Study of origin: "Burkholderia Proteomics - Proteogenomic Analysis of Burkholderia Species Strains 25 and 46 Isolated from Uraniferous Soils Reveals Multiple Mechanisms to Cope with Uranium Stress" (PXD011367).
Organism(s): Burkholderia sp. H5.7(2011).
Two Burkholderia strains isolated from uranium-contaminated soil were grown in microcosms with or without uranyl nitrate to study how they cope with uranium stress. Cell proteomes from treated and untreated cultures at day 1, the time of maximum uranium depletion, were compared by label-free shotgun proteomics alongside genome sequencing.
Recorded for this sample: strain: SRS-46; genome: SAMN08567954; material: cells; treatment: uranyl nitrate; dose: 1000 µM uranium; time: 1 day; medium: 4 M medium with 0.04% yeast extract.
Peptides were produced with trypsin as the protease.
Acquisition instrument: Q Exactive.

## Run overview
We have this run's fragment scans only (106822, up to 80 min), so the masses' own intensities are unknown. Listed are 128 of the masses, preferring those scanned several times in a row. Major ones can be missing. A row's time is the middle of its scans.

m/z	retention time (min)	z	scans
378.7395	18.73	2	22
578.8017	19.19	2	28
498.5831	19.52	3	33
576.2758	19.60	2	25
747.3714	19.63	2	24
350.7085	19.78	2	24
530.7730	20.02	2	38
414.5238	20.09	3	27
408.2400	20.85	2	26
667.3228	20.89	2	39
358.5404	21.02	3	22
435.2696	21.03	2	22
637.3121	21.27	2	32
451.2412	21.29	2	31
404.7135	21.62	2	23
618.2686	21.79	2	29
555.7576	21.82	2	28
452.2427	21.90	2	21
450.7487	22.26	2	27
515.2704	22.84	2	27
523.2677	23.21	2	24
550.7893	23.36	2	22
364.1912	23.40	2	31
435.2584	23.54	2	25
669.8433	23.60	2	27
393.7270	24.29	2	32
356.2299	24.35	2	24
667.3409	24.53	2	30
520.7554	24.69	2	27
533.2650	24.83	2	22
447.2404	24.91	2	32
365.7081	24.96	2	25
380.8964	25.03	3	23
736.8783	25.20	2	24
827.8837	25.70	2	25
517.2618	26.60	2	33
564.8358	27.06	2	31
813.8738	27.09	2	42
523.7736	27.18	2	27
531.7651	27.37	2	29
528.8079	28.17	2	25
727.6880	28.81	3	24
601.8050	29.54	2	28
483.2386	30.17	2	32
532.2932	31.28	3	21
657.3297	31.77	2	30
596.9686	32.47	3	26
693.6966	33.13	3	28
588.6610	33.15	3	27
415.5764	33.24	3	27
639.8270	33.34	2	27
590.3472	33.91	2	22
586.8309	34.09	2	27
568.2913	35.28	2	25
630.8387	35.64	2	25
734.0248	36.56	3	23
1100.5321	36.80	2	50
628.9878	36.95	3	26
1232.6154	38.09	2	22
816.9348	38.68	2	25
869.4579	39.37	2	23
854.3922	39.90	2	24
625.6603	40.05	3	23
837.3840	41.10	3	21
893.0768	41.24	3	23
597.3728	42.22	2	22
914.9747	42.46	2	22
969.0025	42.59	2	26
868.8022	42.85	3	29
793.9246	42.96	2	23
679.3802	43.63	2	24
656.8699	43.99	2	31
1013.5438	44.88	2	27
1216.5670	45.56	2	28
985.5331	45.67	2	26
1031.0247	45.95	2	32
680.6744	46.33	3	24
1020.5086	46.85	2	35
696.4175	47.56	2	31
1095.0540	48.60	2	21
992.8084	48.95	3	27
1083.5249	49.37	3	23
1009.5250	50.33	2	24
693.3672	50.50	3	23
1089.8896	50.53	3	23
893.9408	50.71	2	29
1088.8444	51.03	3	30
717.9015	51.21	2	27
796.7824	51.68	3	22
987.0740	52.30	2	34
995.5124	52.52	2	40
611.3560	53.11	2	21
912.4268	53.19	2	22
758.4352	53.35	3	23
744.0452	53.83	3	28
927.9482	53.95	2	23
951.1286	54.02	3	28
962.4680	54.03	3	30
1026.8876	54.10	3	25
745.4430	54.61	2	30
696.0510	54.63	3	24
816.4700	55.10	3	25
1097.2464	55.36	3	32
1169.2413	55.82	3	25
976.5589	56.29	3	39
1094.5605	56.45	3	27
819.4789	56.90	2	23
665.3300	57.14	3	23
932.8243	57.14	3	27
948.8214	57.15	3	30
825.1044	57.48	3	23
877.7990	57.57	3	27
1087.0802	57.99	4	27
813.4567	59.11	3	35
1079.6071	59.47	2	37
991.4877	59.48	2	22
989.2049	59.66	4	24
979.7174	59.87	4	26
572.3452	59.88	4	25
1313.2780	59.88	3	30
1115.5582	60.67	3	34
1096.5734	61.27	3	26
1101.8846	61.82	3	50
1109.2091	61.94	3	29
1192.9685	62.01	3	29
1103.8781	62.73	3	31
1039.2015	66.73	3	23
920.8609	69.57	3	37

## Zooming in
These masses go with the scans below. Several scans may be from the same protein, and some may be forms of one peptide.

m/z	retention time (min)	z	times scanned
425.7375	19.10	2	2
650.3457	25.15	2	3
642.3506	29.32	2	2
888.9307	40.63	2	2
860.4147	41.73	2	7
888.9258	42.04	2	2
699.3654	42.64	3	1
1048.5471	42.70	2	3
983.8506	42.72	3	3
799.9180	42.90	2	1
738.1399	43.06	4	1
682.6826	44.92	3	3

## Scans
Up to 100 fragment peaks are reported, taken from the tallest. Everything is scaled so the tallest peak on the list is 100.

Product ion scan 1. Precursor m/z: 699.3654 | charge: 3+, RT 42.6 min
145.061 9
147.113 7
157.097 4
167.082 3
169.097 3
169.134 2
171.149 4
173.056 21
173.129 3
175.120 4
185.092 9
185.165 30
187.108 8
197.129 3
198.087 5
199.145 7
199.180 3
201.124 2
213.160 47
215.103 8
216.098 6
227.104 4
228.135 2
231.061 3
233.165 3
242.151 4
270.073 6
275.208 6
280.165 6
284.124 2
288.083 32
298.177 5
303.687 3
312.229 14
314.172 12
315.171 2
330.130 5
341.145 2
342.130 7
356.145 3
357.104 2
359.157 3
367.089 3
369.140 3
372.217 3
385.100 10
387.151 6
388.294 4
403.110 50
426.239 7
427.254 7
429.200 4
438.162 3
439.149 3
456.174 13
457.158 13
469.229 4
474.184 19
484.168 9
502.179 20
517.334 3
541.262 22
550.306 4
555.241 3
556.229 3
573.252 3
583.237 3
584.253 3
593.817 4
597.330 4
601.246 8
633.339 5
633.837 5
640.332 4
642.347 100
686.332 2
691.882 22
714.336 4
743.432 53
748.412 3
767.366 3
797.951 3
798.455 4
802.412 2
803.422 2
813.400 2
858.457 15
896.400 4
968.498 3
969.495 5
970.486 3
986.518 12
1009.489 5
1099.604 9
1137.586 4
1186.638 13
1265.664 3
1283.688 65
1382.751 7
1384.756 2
Top hit: DGDDVVIVPSLQDPEELKK
Match probability: 99%
Marked peaks: 145.061 (a2); 147.113 (y1); 157.097 (int. PS-28); 167.082 (int. PS-18); 169.134 (int. VP-28); 171.149 (int. VV-28); 173.056 (b2); 173.129 (int. SL-28); 185.092 (int. PS); 185.165 (int. VI-28); 187.108 (int. DV-28); 197.129 (int. VP); 199.145 (int. VV); 201.124 (int. SL); 213.160 (int. VI); 215.103 (int. DV); 227.104 (int. PE); 231.061 (int. DD); 242.151 (int. LQ); 270.073 (b3-18); 275.208 (y2); 280.165 (int. PSL-18); 288.083 (b3); 298.177 (int. PSL); 312.229 (int. VVI); 314.172 (int. DVV); 330.130 (int. DDV); 341.145 (int. QDP); 342.130 (int. DPE); 356.145 (int. PEE); 372.217 (y6^2); 385.100 (b4-18); 387.151 (int. GDDV); 388.294 (y3); 403.110 (b4); 426.239 (int. PSLQ); 427.254 (int. DVVI); 429.200 (int. DDVV); 469.229 (int. PEEL); 474.184 (a5); 484.168 (b5-18); 502.179 (b5); 517.334 (y4); 541.262 (int. PSLQD); 550.306 (y9^2); 573.252 (a6); 583.237 (b6-18); 593.817 (y10^2); 601.246 (b6); 633.339 (y11-18^2); 633.837 (y11-17^2); 642.347 (y11^2); 686.332 (a7); 691.882 (y12^2); 714.336 (b7); 743.432 (y6); 797.951 (y14^2); 798.455 (y14^2 iso1); 813.400 (b8); 858.457 (y7); 968.498 (y8-18); 969.495 (y8-17); 986.518 (y8); 1099.604 (y9); 1186.638 (y10); 1265.664 (y11-18); 1283.688 (y11); 1382.751 (y12)

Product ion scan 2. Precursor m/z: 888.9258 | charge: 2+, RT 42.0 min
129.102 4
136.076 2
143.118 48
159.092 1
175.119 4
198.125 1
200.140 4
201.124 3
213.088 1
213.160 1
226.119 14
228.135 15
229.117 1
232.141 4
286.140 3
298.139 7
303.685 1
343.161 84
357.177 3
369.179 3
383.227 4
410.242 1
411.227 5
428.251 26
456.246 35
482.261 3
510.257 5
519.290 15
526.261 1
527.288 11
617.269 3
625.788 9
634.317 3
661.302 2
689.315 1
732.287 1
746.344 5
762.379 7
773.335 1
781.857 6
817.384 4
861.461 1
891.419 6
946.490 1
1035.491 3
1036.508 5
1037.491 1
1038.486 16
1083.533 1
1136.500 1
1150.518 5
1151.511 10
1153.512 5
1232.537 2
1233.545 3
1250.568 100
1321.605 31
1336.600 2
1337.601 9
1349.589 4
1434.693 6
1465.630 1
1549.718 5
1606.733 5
Top hit: (+57.02)-LGDIAPDFEQDSSLGR
Match probability: 80%
Next best: other 20%
Marked peaks: 143.118 (a1); 175.119 (y1); 200.140 (a2); 201.124 (int. SL); 213.088 (int. PD); 228.135 (b2); 229.117 (int. DI); 232.141 (y2); 286.140 (int. GDI); 343.161 (b3); 357.177 (int. GDIA); 428.251 (a4); 456.246 (b4); 519.290 (y5); 527.288 (b5); 617.269 (y11-17^2); 625.788 (y11^2); 634.317 (y6); 661.302 (y12^2); 732.287 (int. PDFEQD); 762.379 (y7); 891.419 (y8); 1038.486 (y9); 1153.512 (y10); 1233.545 (y11-17); 1250.568 (y11); 1321.605 (y12); 1434.693 (y13); 1549.718 (y14); 1606.733 (y15)

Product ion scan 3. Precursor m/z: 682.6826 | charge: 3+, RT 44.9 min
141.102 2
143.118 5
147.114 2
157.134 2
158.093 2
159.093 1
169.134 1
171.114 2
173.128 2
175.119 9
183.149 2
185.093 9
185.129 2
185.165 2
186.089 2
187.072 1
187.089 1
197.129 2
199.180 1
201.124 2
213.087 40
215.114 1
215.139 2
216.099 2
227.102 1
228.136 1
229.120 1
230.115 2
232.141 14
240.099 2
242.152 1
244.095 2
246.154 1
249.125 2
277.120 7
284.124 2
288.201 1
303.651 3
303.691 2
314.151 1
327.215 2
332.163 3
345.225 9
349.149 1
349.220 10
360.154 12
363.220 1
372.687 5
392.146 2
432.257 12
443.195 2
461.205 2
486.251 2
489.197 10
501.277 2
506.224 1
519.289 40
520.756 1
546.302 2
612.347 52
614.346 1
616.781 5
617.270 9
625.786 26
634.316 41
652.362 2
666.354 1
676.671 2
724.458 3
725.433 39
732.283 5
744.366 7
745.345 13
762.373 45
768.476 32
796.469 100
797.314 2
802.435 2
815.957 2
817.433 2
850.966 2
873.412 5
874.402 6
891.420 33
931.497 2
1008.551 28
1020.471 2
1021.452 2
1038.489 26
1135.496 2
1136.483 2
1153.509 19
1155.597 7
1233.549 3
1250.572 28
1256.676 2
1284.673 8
Top hit: GLRLGDIAPDFEQDSSLGR
Match probability: 99%
Marked peaks: 143.118 (a2); 157.134 (int. IA-28); 158.093 (y1-17); 171.114 (b2); 173.128 (int. SL-28); 175.119 (y1); 185.093 (int. PD-28); 185.129 (int. IA); 201.124 (int. SL); 213.087 (int. PD); 215.114 (y2-17); 216.099 (int. QD-28); 229.120 (int. DI); 232.141 (y2); 244.095 (int. QD); 249.125 (int. FE-28); 277.120 (int. FE); 284.124 (int. APD); 327.215 (b3); 345.225 (y3); 360.154 (int. PDF); 363.220 (b7^2); 372.687 (y7-18^2); 392.146 (int. DFE); 432.257 (y4); 489.197 (int. PDFE); 501.277 (y5-18); 519.289 (y5); 612.347 (b6); 616.781 (y11-18^2); 617.270 (y11-17^2); 625.786 (y11^2); 634.316 (y6); 676.671 (parent-18^3); 725.433 (b7); 732.283 (int. PDFEQD); 744.366 (y7-18); 745.345 (y7-17); 762.373 (y7); 768.476 (a8); 796.469 (b8); 873.412 (y8-18); 874.402 (y8-17); 891.420 (y8); 1008.551 (b10); 1020.471 (y9-18); 1021.452 (y9-17); 1038.489 (y9); 1135.496 (y10-18); 1136.483 (y10-17); 1153.509 (y10); 1233.549 (y11-17); 1250.572 (y11); 1284.673 (b12)

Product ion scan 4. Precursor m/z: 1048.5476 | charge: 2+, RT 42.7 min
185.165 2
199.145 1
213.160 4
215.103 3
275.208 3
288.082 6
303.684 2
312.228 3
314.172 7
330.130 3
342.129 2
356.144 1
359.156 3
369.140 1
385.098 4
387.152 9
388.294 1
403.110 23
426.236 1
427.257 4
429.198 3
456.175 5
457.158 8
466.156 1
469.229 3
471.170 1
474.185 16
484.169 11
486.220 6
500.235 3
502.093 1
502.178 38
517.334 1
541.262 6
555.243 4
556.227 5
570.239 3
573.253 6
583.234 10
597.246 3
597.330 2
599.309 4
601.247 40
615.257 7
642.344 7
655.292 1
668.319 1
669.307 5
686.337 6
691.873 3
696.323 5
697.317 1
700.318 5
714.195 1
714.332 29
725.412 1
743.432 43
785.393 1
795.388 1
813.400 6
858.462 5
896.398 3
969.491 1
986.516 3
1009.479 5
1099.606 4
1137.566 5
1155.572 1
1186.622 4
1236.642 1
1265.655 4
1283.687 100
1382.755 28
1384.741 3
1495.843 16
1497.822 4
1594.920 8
Same neutral mass as scan 1, in a different charge state and at about the same time. The peaks in common include scan 1's y7, y8, y9, y10, y11, y11^2, y12 and y12^2.
Top hit: DGDDVVIVPSLQDPEELKK
Match probability: 99%
Marked peaks: 185.165 (int. VI-28); 199.145 (int. VV); 213.160 (int. VI); 215.103 (int. DV); 275.208 (y2); 288.082 (b3); 312.228 (int. VVI); 314.172 (int. DVV); 330.130 (int. DDV); 342.129 (int. DPE); 356.144 (int. PEE); 385.098 (b4-18); 387.152 (int. GDDV); 388.294 (y3); 403.110 (b4); 426.236 (int. PSLQ); 427.257 (int. DVVI); 429.198 (int. DDVV); 469.229 (int. PEEL); 471.170 (int. DPEE); 474.185 (a5); 484.169 (b5-18); 502.178 (b5); 517.334 (y4); 541.262 (int. PSLQD); 573.253 (a6); 583.234 (b6-18); 601.247 (b6); 642.344 (y11^2); 686.337 (a7); 691.873 (y12^2); 696.323 (b7-18); 714.332 (b7); 725.412 (y6-18); 743.432 (y6); 795.388 (b8-18); 813.400 (b8); 858.462 (y7); 969.491 (y8-17); 986.516 (y8); 1099.606 (y9); 1186.622 (y10); 1283.687 (y11); 1382.755 (y12); 1495.843 (y13); 1594.920 (y14)

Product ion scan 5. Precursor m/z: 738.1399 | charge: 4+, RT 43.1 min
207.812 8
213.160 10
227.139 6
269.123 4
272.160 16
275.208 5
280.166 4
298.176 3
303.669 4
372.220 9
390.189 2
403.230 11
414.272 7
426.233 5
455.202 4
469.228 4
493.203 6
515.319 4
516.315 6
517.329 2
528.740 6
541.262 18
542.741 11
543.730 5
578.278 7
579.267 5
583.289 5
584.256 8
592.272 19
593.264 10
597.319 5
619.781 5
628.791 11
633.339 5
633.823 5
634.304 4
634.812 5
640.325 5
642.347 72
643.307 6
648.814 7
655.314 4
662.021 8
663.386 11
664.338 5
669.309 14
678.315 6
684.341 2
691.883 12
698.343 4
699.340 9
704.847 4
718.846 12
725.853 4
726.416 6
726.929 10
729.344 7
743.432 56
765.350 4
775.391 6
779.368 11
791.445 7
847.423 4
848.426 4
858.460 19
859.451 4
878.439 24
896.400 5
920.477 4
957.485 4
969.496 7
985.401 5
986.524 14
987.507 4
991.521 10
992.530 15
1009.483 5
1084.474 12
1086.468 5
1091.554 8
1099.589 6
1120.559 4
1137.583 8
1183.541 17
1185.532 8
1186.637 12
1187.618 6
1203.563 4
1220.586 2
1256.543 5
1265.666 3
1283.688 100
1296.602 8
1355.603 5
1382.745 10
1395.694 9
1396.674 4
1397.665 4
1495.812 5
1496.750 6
Against scan 4, this peptide measures about 853.45 Da heavier. Shared peaks include that scan's y8, y9, y10, y11, y11^2, y12, y12^2 and y13. Shifted by that mass: that scan's b4 to 1256.543 (b12 here), b5 to 1355.603 (b13 here).
Top hit: VATPGNWKDGDDVVIVPSLQDPEELKK
Match probability: 99%
Marked peaks: 213.160 (int. VI); 269.123 (int. PGN); 272.160 (b3); 275.208 (y2); 280.166 (int. PSL-18); 298.176 (int. PSL); 372.220 (y6^2); 426.233 (b5); 455.202 (int. PGNW); 469.228 (int. PEEL); 517.329 (y4); 541.262 (int. PSLQD); 619.781 (b12-18^2); 628.791 (b12^2); 633.339 (y11-18^2); 633.823 (y11-17^2); 642.347 (y11^2); 669.309 (b13-18^2); 678.315 (b13^2); 691.883 (y12^2); 718.846 (b14-18^2); 726.416 (y6-17); 743.432 (y6); 775.391 (b15-18^2); 858.460 (y7); 969.496 (b9); 986.524 (y8); 1009.483 (b10-17); 1099.589 (y9); 1186.637 (y10); 1256.543 (b12); 1265.666 (y11-18); 1283.688 (y11); 1355.603 (b13); 1382.745 (y12); 1495.812 (y13)
Probable co-eluting peptide: LGEHNIDVLEGNEQFINAAK, charge 3, m/z 737.71; its peaks: 403.230 (y4); 516.315 (y5); 663.386 (y6); 779.368 (b7); 791.445 (y7); 878.439 (b8); 991.521 (b9); 1091.554 (y10); 1120.559 (b10); 1220.586 (y11)

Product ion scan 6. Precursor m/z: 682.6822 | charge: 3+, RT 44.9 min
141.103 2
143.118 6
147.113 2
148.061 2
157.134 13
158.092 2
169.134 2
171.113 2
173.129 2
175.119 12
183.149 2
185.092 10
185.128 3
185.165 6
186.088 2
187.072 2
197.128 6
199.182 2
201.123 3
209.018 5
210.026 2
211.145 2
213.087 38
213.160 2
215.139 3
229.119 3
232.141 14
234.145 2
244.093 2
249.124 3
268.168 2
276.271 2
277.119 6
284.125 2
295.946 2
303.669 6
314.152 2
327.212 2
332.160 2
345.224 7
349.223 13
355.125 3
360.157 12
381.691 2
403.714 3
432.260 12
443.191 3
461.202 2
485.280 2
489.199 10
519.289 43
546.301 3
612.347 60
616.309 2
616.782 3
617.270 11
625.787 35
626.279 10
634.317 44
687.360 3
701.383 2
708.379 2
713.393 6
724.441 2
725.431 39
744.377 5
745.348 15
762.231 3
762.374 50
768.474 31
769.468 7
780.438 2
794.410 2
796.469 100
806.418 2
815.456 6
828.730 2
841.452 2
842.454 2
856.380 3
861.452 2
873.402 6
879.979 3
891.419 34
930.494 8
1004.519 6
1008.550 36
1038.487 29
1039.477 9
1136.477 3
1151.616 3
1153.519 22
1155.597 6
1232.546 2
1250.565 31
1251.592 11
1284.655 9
Same precursor as scan 3 and at about the same time. Recurring here: that scan's y5, y6, y7, y8, y9, y10, y11 and y11^2.
Top hit: GLRLGDIAPDFEQDSSLGR
Match probability: 99%
Marked peaks: 143.118 (a2); 157.134 (int. IA-28); 158.092 (y1-17); 171.113 (b2); 173.129 (int. SL-28); 175.119 (y1); 185.092 (int. PD-28); 185.128 (int. IA); 201.123 (int. SL); 213.087 (int. PD); 229.119 (int. DI); 232.141 (y2); 244.093 (int. QD); 249.124 (int. FE-28); 277.119 (int. FE); 284.125 (int. APD); 327.212 (b3); 345.224 (y3); 360.157 (int. PDF); 381.691 (y7^2); 432.260 (y4); 489.199 (int. PDFE); 519.289 (y5); 612.347 (b6); 616.309 (y6-18); 616.782 (y11-18^2); 617.270 (y11-17^2); 625.787 (y11^2); 634.317 (y6); 725.431 (b7); 745.348 (y7-17); 762.374 (y7); 768.474 (a8); 796.469 (b8); 873.402 (y8-18); 891.419 (y8); 1008.550 (b10); 1038.487 (y9); 1136.477 (y10-17); 1153.519 (y10); 1232.546 (y11-18); 1250.565 (y11); 1284.655 (b12)

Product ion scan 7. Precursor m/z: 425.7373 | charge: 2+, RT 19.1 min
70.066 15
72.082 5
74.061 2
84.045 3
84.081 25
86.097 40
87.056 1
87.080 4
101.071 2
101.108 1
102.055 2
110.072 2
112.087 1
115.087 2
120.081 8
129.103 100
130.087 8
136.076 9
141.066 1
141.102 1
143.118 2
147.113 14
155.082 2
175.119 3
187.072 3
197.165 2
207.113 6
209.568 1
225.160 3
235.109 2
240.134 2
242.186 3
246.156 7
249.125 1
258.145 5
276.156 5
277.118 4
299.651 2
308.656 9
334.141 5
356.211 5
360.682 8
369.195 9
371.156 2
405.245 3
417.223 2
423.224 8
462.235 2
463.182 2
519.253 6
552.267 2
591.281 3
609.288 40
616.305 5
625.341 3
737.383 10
Top hit: LKGEFEK
Match probability: 99%
Marked peaks: 84.045 (immonium E-18); 84.081 (immonium K-17); 86.097 (immonium L/I); 101.108 (immonium K); 102.055 (immonium E); 120.081 (immonium F); 129.103 (y1-18); 130.087 (y1-17); 147.113 (y1); 225.160 (b2-17); 242.186 (b2); 258.145 (y2-18); 276.156 (y2); 334.141 (int. GEF); 360.682 (y6-17^2); 369.195 (y6^2); 417.223 (parent-17^2); 423.224 (y3); 462.235 (int. KGEF); 463.182 (int. GEFE); 552.267 (y4); 591.281 (y5-18); 609.288 (y5); 737.383 (y6)

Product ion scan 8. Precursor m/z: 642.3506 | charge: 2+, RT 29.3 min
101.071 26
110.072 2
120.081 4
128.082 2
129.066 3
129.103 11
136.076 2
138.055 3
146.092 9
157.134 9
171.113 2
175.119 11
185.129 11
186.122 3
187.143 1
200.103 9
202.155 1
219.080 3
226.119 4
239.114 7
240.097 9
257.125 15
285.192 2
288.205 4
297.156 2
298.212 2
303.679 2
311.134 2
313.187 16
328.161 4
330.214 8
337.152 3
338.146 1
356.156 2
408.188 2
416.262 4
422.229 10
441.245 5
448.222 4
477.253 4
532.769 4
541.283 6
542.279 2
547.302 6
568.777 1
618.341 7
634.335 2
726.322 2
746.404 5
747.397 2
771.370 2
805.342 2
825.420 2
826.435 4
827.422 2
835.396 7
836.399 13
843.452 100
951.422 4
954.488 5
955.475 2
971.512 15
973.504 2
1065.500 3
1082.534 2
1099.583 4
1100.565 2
Top hit: LAQQPQAMQLR
Match probability: 99%
Marked peaks: 101.071 (immonium Q); 157.134 (a2); 175.119 (y1); 185.129 (b2); 200.103 (int. AQ); 226.119 (int. QP); 257.125 (int. QQ); 285.192 (a3); 288.205 (y2); 297.156 (int. PQA); 313.187 (b3); 328.161 (int. AQQ); 416.262 (y3); 422.229 (y7^2); 441.245 (b4); 547.302 (y4); 618.341 (y5); 746.404 (y6); 826.435 (y7-17); 843.452 (y7); 954.488 (y8-17); 971.512 (y8); 1082.534 (y9-17); 1099.583 (y9)

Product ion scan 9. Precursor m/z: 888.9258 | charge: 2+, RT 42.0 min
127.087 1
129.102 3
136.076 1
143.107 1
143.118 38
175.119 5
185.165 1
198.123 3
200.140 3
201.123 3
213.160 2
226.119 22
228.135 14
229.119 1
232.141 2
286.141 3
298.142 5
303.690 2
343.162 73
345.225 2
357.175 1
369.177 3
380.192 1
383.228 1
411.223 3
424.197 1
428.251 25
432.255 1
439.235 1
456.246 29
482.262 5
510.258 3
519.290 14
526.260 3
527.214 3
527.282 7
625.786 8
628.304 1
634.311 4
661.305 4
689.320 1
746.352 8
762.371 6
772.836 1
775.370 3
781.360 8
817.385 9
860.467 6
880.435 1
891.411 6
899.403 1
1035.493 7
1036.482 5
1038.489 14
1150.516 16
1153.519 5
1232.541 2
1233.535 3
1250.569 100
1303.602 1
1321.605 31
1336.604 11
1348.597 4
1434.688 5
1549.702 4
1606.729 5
Relative to scan 6, the neutral mass is about 269.19 Da lighter. The peaks in common include that scan's y5, y6, y7, y8, y9, y10, y11 and y11^2. Moved by the same mass: that scan's b6 to 343.162 (b3 here), b7 to 456.246 (b4 here), b8 to 527.282 (b5 here).
Top hit: (+57.02)-LGDIAPDFEQDSSLGR
Match probability: 80%
Next best: other 20%
Marked peaks: 143.118 (a1); 175.119 (y1); 200.140 (a2); 201.123 (int. SL); 228.135 (b2); 229.119 (int. DI); 232.141 (y2); 286.141 (int. GDI); 343.162 (b3); 345.225 (y3); 357.175 (int. GDIA); 428.251 (a4); 432.255 (y4); 456.246 (b4); 519.290 (y5); 527.282 (b5); 625.786 (y11^2); 634.311 (y6); 661.305 (y12^2); 762.371 (y7); 775.370 (y14^2); 891.411 (y8); 1038.489 (y9); 1153.519 (y10); 1233.535 (y11-17); 1250.569 (y11); 1303.602 (y12-18); 1321.605 (y12); 1434.688 (y13); 1549.702 (y14); 1606.729 (y15)

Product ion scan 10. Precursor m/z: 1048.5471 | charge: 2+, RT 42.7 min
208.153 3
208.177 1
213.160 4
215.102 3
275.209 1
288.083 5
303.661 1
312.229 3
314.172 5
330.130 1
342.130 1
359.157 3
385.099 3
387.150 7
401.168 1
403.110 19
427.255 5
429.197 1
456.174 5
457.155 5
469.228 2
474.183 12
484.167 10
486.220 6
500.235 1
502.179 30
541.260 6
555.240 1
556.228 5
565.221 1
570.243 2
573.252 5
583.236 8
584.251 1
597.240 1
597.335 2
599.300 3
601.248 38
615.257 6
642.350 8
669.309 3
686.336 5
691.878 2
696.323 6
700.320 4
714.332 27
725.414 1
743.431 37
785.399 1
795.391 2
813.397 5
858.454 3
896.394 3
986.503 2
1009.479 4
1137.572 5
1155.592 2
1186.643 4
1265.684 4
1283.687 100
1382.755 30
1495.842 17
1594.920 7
Same precursor as scan 4 and at about the same time. The peaks in common include that scan's y7, y10, y11, y11^2, y12, y12^2, y13 and y14.
Top hit: DGDDVVIVPSLQDPEELKK
Match probability: 99%
Marked peaks: 213.160 (int. VI); 215.102 (int. DV); 275.209 (y2); 288.083 (b3); 312.229 (int. VVI); 314.172 (int. DVV); 330.130 (int. DDV); 342.130 (int. DPE); 385.099 (b4-18); 387.150 (int. GDDV); 403.110 (b4); 427.255 (int. DVVI); 429.197 (int. DDVV); 469.228 (int. PEEL); 474.183 (a5); 484.167 (b5-18); 502.179 (b5); 541.260 (int. PSLQD); 573.252 (a6); 583.236 (b6-18); 601.248 (b6); 642.350 (y11^2); 686.336 (a7); 691.878 (y12^2); 696.323 (b7-18); 714.332 (b7); 725.414 (y6-18); 743.431 (y6); 795.391 (b8-18); 813.397 (b8); 858.454 (y7); 1186.643 (y10); 1265.684 (y11-18); 1283.687 (y11); 1382.755 (y12); 1495.842 (y13); 1594.920 (y14)

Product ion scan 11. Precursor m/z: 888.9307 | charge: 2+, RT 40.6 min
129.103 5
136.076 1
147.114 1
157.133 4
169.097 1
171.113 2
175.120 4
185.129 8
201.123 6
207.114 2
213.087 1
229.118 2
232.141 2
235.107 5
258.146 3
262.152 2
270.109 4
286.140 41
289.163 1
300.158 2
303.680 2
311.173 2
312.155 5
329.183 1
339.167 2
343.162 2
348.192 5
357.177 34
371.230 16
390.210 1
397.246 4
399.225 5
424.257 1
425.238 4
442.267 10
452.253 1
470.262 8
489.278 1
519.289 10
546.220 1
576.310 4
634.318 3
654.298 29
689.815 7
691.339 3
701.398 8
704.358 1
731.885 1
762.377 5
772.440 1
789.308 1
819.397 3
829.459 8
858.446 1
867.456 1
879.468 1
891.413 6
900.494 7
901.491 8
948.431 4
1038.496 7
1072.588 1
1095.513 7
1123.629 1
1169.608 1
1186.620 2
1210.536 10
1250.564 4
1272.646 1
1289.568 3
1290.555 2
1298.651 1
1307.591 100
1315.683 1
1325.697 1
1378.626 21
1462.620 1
Top hit: LGDIAPD(+57.02)FEQDSSLGR
Match probability: 35%
Next best: LGDIAPDFE(+57.02)QDSSLGR 20%; LGDIAPDFEQD(+57.02)SSLGR 10%; other 35%
Marked peaks (best match): 157.133 (int. IA-28); 169.097 (int. AP); 171.113 (b2); 175.120 (y1); 185.129 (int. IA); 201.123 (int. SL); 229.118 (int. DI); 232.141 (y2); 258.146 (a3); 270.109 (int. PD(+57.02)); 286.140 (b3); 300.158 (int. DIA); 357.177 (int. GDIA); 371.230 (a4); 399.225 (b4); 442.267 (a5); 452.253 (b5-18); 470.262 (b5); 519.289 (y5); 546.220 (int. PD(+57.02)FE); 634.318 (y6); 654.298 (y11^2); 689.815 (y12^2); 762.377 (y7); 789.308 (int. PD(+57.02)FEQD); 891.413 (y8); 1038.496 (y9); 1210.536 (y10); 1289.568 (y11-18); 1290.555 (y11-17); 1307.591 (y11); 1378.626 (y12)

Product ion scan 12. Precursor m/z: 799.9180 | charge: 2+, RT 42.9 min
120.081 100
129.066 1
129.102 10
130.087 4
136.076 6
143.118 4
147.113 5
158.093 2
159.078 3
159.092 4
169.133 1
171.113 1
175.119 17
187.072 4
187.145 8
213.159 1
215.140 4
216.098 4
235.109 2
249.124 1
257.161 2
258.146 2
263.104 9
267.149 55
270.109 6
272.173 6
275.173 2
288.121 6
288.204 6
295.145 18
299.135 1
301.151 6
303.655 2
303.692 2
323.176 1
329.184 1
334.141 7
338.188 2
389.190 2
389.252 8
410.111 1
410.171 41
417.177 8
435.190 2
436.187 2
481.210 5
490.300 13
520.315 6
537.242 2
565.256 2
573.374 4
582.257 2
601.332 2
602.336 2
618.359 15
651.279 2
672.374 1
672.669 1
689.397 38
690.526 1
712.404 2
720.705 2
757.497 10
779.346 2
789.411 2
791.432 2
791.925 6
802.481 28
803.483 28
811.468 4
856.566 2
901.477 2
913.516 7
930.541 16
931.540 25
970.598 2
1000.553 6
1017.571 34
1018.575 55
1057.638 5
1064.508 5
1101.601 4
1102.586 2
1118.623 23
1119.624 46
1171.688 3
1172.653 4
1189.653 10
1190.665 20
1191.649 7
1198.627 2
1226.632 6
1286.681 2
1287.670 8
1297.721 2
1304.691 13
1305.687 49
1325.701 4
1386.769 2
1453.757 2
Top hit: FFDATSQLAQTTLR
Match probability: 99%
Marked peaks: 120.081 (immonium F); 158.093 (y1-17); 159.078 (int. DA-28); 175.119 (y1); 187.072 (int. DA); 187.145 (int. TL-28); 215.140 (int. TL); 216.098 (int. SQ); 235.109 (int. FD-28); 263.104 (int. FD); 267.149 (a2); 270.109 (int. DAT-18); 288.121 (int. DAT); 288.204 (y2); 295.145 (b2); 301.151 (int. AQT); 329.184 (int. SQL); 334.141 (int. FDA); 389.252 (y3); 410.171 (b3); 435.190 (int. FDAT); 481.210 (b4); 490.300 (y4); 582.257 (b5); 601.332 (y5-17); 618.359 (y5); 651.279 (b6-18); 672.374 (y6-17); 689.397 (y6); 779.346 (b7-18); 802.481 (y7); 803.483 (y7 iso1); 913.516 (y8-17); 930.541 (y8); 1000.553 (y9-17); 1017.571 (y9); 1101.601 (y10-17); 1118.623 (y10); 1189.653 (y11); 1286.681 (y12-18); 1287.670 (y12-17); 1304.691 (y12)

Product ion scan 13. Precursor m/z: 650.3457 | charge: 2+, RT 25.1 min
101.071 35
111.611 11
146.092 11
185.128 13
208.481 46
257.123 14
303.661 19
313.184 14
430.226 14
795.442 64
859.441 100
Relative to scan 8, the neutral mass is about 15.99 Da heavier. The peaks in common include that scan's b2 and b3. Shifted by that mass, divided by the ion's charge: scan 8's y7 to 859.441, y7^2 to 430.226.
Top hit: LAQQPQAM(+15.99)QLR
Match probability: 90%
Marked peaks: 101.071 (immonium Q); 185.128 (b2); 257.123 (int. QQ); 313.184 (b3); 430.226 (y7^2); 795.442 (y7-64); 859.441 (y7)

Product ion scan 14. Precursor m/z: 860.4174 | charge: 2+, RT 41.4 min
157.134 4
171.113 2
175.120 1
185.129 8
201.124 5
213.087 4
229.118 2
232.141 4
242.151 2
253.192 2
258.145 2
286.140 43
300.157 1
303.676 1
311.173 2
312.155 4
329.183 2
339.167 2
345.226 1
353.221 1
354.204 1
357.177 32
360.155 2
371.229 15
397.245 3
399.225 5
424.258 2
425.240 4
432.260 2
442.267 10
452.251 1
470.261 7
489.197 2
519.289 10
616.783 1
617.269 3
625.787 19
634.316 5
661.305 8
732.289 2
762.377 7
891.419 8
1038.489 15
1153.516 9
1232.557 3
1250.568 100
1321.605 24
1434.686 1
Relative to scan 6, the neutral mass is about 326.20 Da lighter. The peaks in common include that scan's y5, y6, y7, y8, y9, y10, y11 and y11^2. Shifted by that mass: that scan's b6 to 286.140 (b3 here), b7 to 399.225 (b4 here), b8 to 470.261 (b5 here).
Top hit: LGDIAPDFEQDSSLGR
Match probability: 99%
Marked peaks: 157.134 (int. IA-28); 171.113 (b2); 175.120 (y1); 185.129 (int. IA); 201.124 (int. SL); 213.087 (int. PD); 229.118 (int. DI); 232.141 (y2); 258.145 (a3); 286.140 (b3); 300.157 (int. DIA); 345.226 (y3); 357.177 (int. GDIA); 360.155 (int. PDF); 371.229 (a4); 399.225 (b4); 432.260 (y4); 442.267 (a5); 452.251 (b5-18); 470.261 (b5); 489.197 (int. PDFE); 519.289 (y5); 616.783 (y11-18^2); 617.269 (y11-17^2); 625.787 (y11^2); 634.316 (y6); 661.305 (y12^2); 732.289 (int. PDFEQD); 762.377 (y7); 891.419 (y8); 1038.489 (y9); 1153.516 (y10); 1232.557 (y11-18); 1250.568 (y11); 1321.605 (y12); 1434.686 (y13)

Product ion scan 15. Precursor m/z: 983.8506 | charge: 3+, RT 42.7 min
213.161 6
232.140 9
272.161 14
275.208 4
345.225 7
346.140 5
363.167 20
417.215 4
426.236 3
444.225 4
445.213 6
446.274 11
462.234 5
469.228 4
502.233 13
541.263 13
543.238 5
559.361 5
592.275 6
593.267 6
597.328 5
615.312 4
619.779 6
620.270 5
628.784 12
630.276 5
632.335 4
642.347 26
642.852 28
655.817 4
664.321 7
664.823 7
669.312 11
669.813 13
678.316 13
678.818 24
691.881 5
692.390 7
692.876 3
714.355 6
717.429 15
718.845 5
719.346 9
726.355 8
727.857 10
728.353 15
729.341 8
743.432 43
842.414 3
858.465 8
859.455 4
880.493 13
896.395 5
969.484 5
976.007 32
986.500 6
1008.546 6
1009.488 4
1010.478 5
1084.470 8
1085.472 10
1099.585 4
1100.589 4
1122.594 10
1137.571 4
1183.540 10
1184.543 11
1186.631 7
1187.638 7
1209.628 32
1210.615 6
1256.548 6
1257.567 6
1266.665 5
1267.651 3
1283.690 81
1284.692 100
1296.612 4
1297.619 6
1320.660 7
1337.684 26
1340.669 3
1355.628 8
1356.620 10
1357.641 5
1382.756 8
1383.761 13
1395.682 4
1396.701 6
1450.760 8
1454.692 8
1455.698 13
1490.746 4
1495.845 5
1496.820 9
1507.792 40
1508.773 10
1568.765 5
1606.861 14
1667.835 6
Same neutral mass as scan 5, at another charge and at about the same time. The peaks in common include that scan's y6, y7, y10, y11, y11^2, y12, y12^2 and y13.
Top hit: VATPGNWKDGDDVVIVPSLQDPEELKK
Match probability: 99%
Marked peaks: 272.161 (b3); 275.208 (y2); 426.236 (b5); 469.228 (int. PEEL); 541.263 (int. PSLQD); 597.328 (int. PEELK); 619.779 (b12-18^2); 620.270 (b12-17^2); 628.784 (b12^2); 642.347 (y11^2); 642.852 (y11^2 iso1); 669.312 (b13-18^2); 669.813 (b13-17^2); 678.316 (b13^2); 691.881 (y12^2); 718.845 (b14-18^2); 719.346 (b14-17^2); 726.355 (b7); 727.857 (b14^2); 728.353 (b14^2 iso1); 743.432 (y6); 858.465 (y7); 969.484 (b9); 1009.488 (b10-17); 1186.631 (y10); 1187.638 (y10 iso1); 1256.548 (b12); 1266.665 (y11-17); 1283.690 (y11); 1284.692 (y11 iso1); 1355.628 (b13); 1356.620 (b13 iso1); 1382.756 (y12); 1383.761 (y12 iso1); 1454.692 (b14); 1455.698 (b14 iso1); 1495.845 (y13)

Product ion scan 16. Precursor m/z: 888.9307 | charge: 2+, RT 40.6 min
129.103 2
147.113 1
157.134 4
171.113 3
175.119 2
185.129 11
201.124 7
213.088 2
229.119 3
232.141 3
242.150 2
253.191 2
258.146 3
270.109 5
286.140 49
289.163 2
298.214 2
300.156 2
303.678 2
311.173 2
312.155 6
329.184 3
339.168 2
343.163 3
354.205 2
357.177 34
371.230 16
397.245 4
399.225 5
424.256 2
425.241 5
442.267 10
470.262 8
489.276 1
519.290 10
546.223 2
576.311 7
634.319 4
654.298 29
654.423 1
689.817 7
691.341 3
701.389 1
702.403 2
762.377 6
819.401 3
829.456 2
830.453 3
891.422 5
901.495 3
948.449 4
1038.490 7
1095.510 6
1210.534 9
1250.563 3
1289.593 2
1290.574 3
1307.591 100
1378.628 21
Compared with scan 14, the neutral mass is about 57.03 Da heavier. The peaks in common include that scan's b5, y1, y2, y5, y6, y7, y8 and y9. Moved by the same mass, divided by the ion's charge: that scan's y10 to 1210.534, y11 to 1307.591, y11^2 to 654.298, y12 to 1378.628, y12^2 to 689.817.
Top hit: LGDIAPD(+57.02)FEQDSSLGR
Match probability: 55%
Next best: LGDIAPDFE(+57.02)QDSSLGR 10%; other 35%
Marked peaks (best match): 157.134 (int. IA-28); 171.113 (b2); 175.119 (y1); 185.129 (int. IA); 201.124 (int. SL); 229.119 (int. DI); 232.141 (y2); 258.146 (a3); 270.109 (int. PD(+57.02)); 286.140 (b3); 300.156 (int. DIA); 357.177 (int. GDIA); 371.230 (a4); 399.225 (b4); 442.267 (a5); 470.262 (b5); 519.290 (y5); 546.223 (int. PD(+57.02)FE); 634.319 (y6); 654.298 (y11^2); 689.817 (y12^2); 762.377 (y7); 891.422 (y8); 1038.490 (y9); 1210.534 (y10); 1290.574 (y11-17); 1307.591 (y11); 1378.628 (y12)

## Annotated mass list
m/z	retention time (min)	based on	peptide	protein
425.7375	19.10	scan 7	LKGEFEK	Thioredoxin peroxidase (A0ABD6PXQ8)
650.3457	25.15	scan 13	LAQQPQAM(+15.99)QLR	Band 7 domain-containing protein (A0A118D1F9)
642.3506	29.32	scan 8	LAQQPQAMQLR	Band 7 domain-containing protein (A0A118D1F9)
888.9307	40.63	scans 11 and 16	LGDIAPD(+57.02)FEQDSSLGR (uncertain)	Thioredoxin peroxidase (A0ABD6PXQ8), if the peptide is right
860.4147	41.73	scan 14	LGDIAPDFEQDSSLGR	Thioredoxin peroxidase (A0ABD6PXQ8)
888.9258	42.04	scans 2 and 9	(+57.02)-LGDIAPDFEQDSSLGR (uncertain)	Thioredoxin peroxidase (A0ABD6PXQ8), if the peptide is right
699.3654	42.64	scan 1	DGDDVVIVPSLQDPEELKK	a variant or close relative of Thioredoxin peroxidase (A0ABD6PXQ8)
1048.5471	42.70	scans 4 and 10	DGDDVVIVPSLQDPEELKK	a variant or close relative of Thioredoxin peroxidase (A0ABD6PXQ8)
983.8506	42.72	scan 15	VATPGNWKDGDDVVIVPSLQDPEELKK	a variant or close relative of Thioredoxin peroxidase (A0ABD6PXQ8)
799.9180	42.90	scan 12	FFDATSQLAQTTLR	Band 7 domain-containing protein (A0A118D1F9)
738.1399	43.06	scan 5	VATPGNWKDGDDVVIVPSLQDPEELKK	a variant or close relative of Thioredoxin peroxidase (A0ABD6PXQ8)
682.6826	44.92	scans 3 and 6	GLRLGDIAPDFEQDSSLGR	Thioredoxin peroxidase (A0ABD6PXQ8)

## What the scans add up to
- Scans 1, 3, 4, 5, 6, 7, 10, 14 and 15: 5 peptides of Thioredoxin peroxidase (BGV66_26795, A0ABD6PXQ8, Burkholderia ubonensis) or of its close relatives. Scans 2, 9, 11 and 16 may belong here too.
- Scans 8, 12 and 13: 2 peptides of Band 7 domain-containing protein (BGV66_21205, A0A118D1F9, Burkholderia ubonensis). These scans cover residues 107-120 and 209-219 of its 257 residues.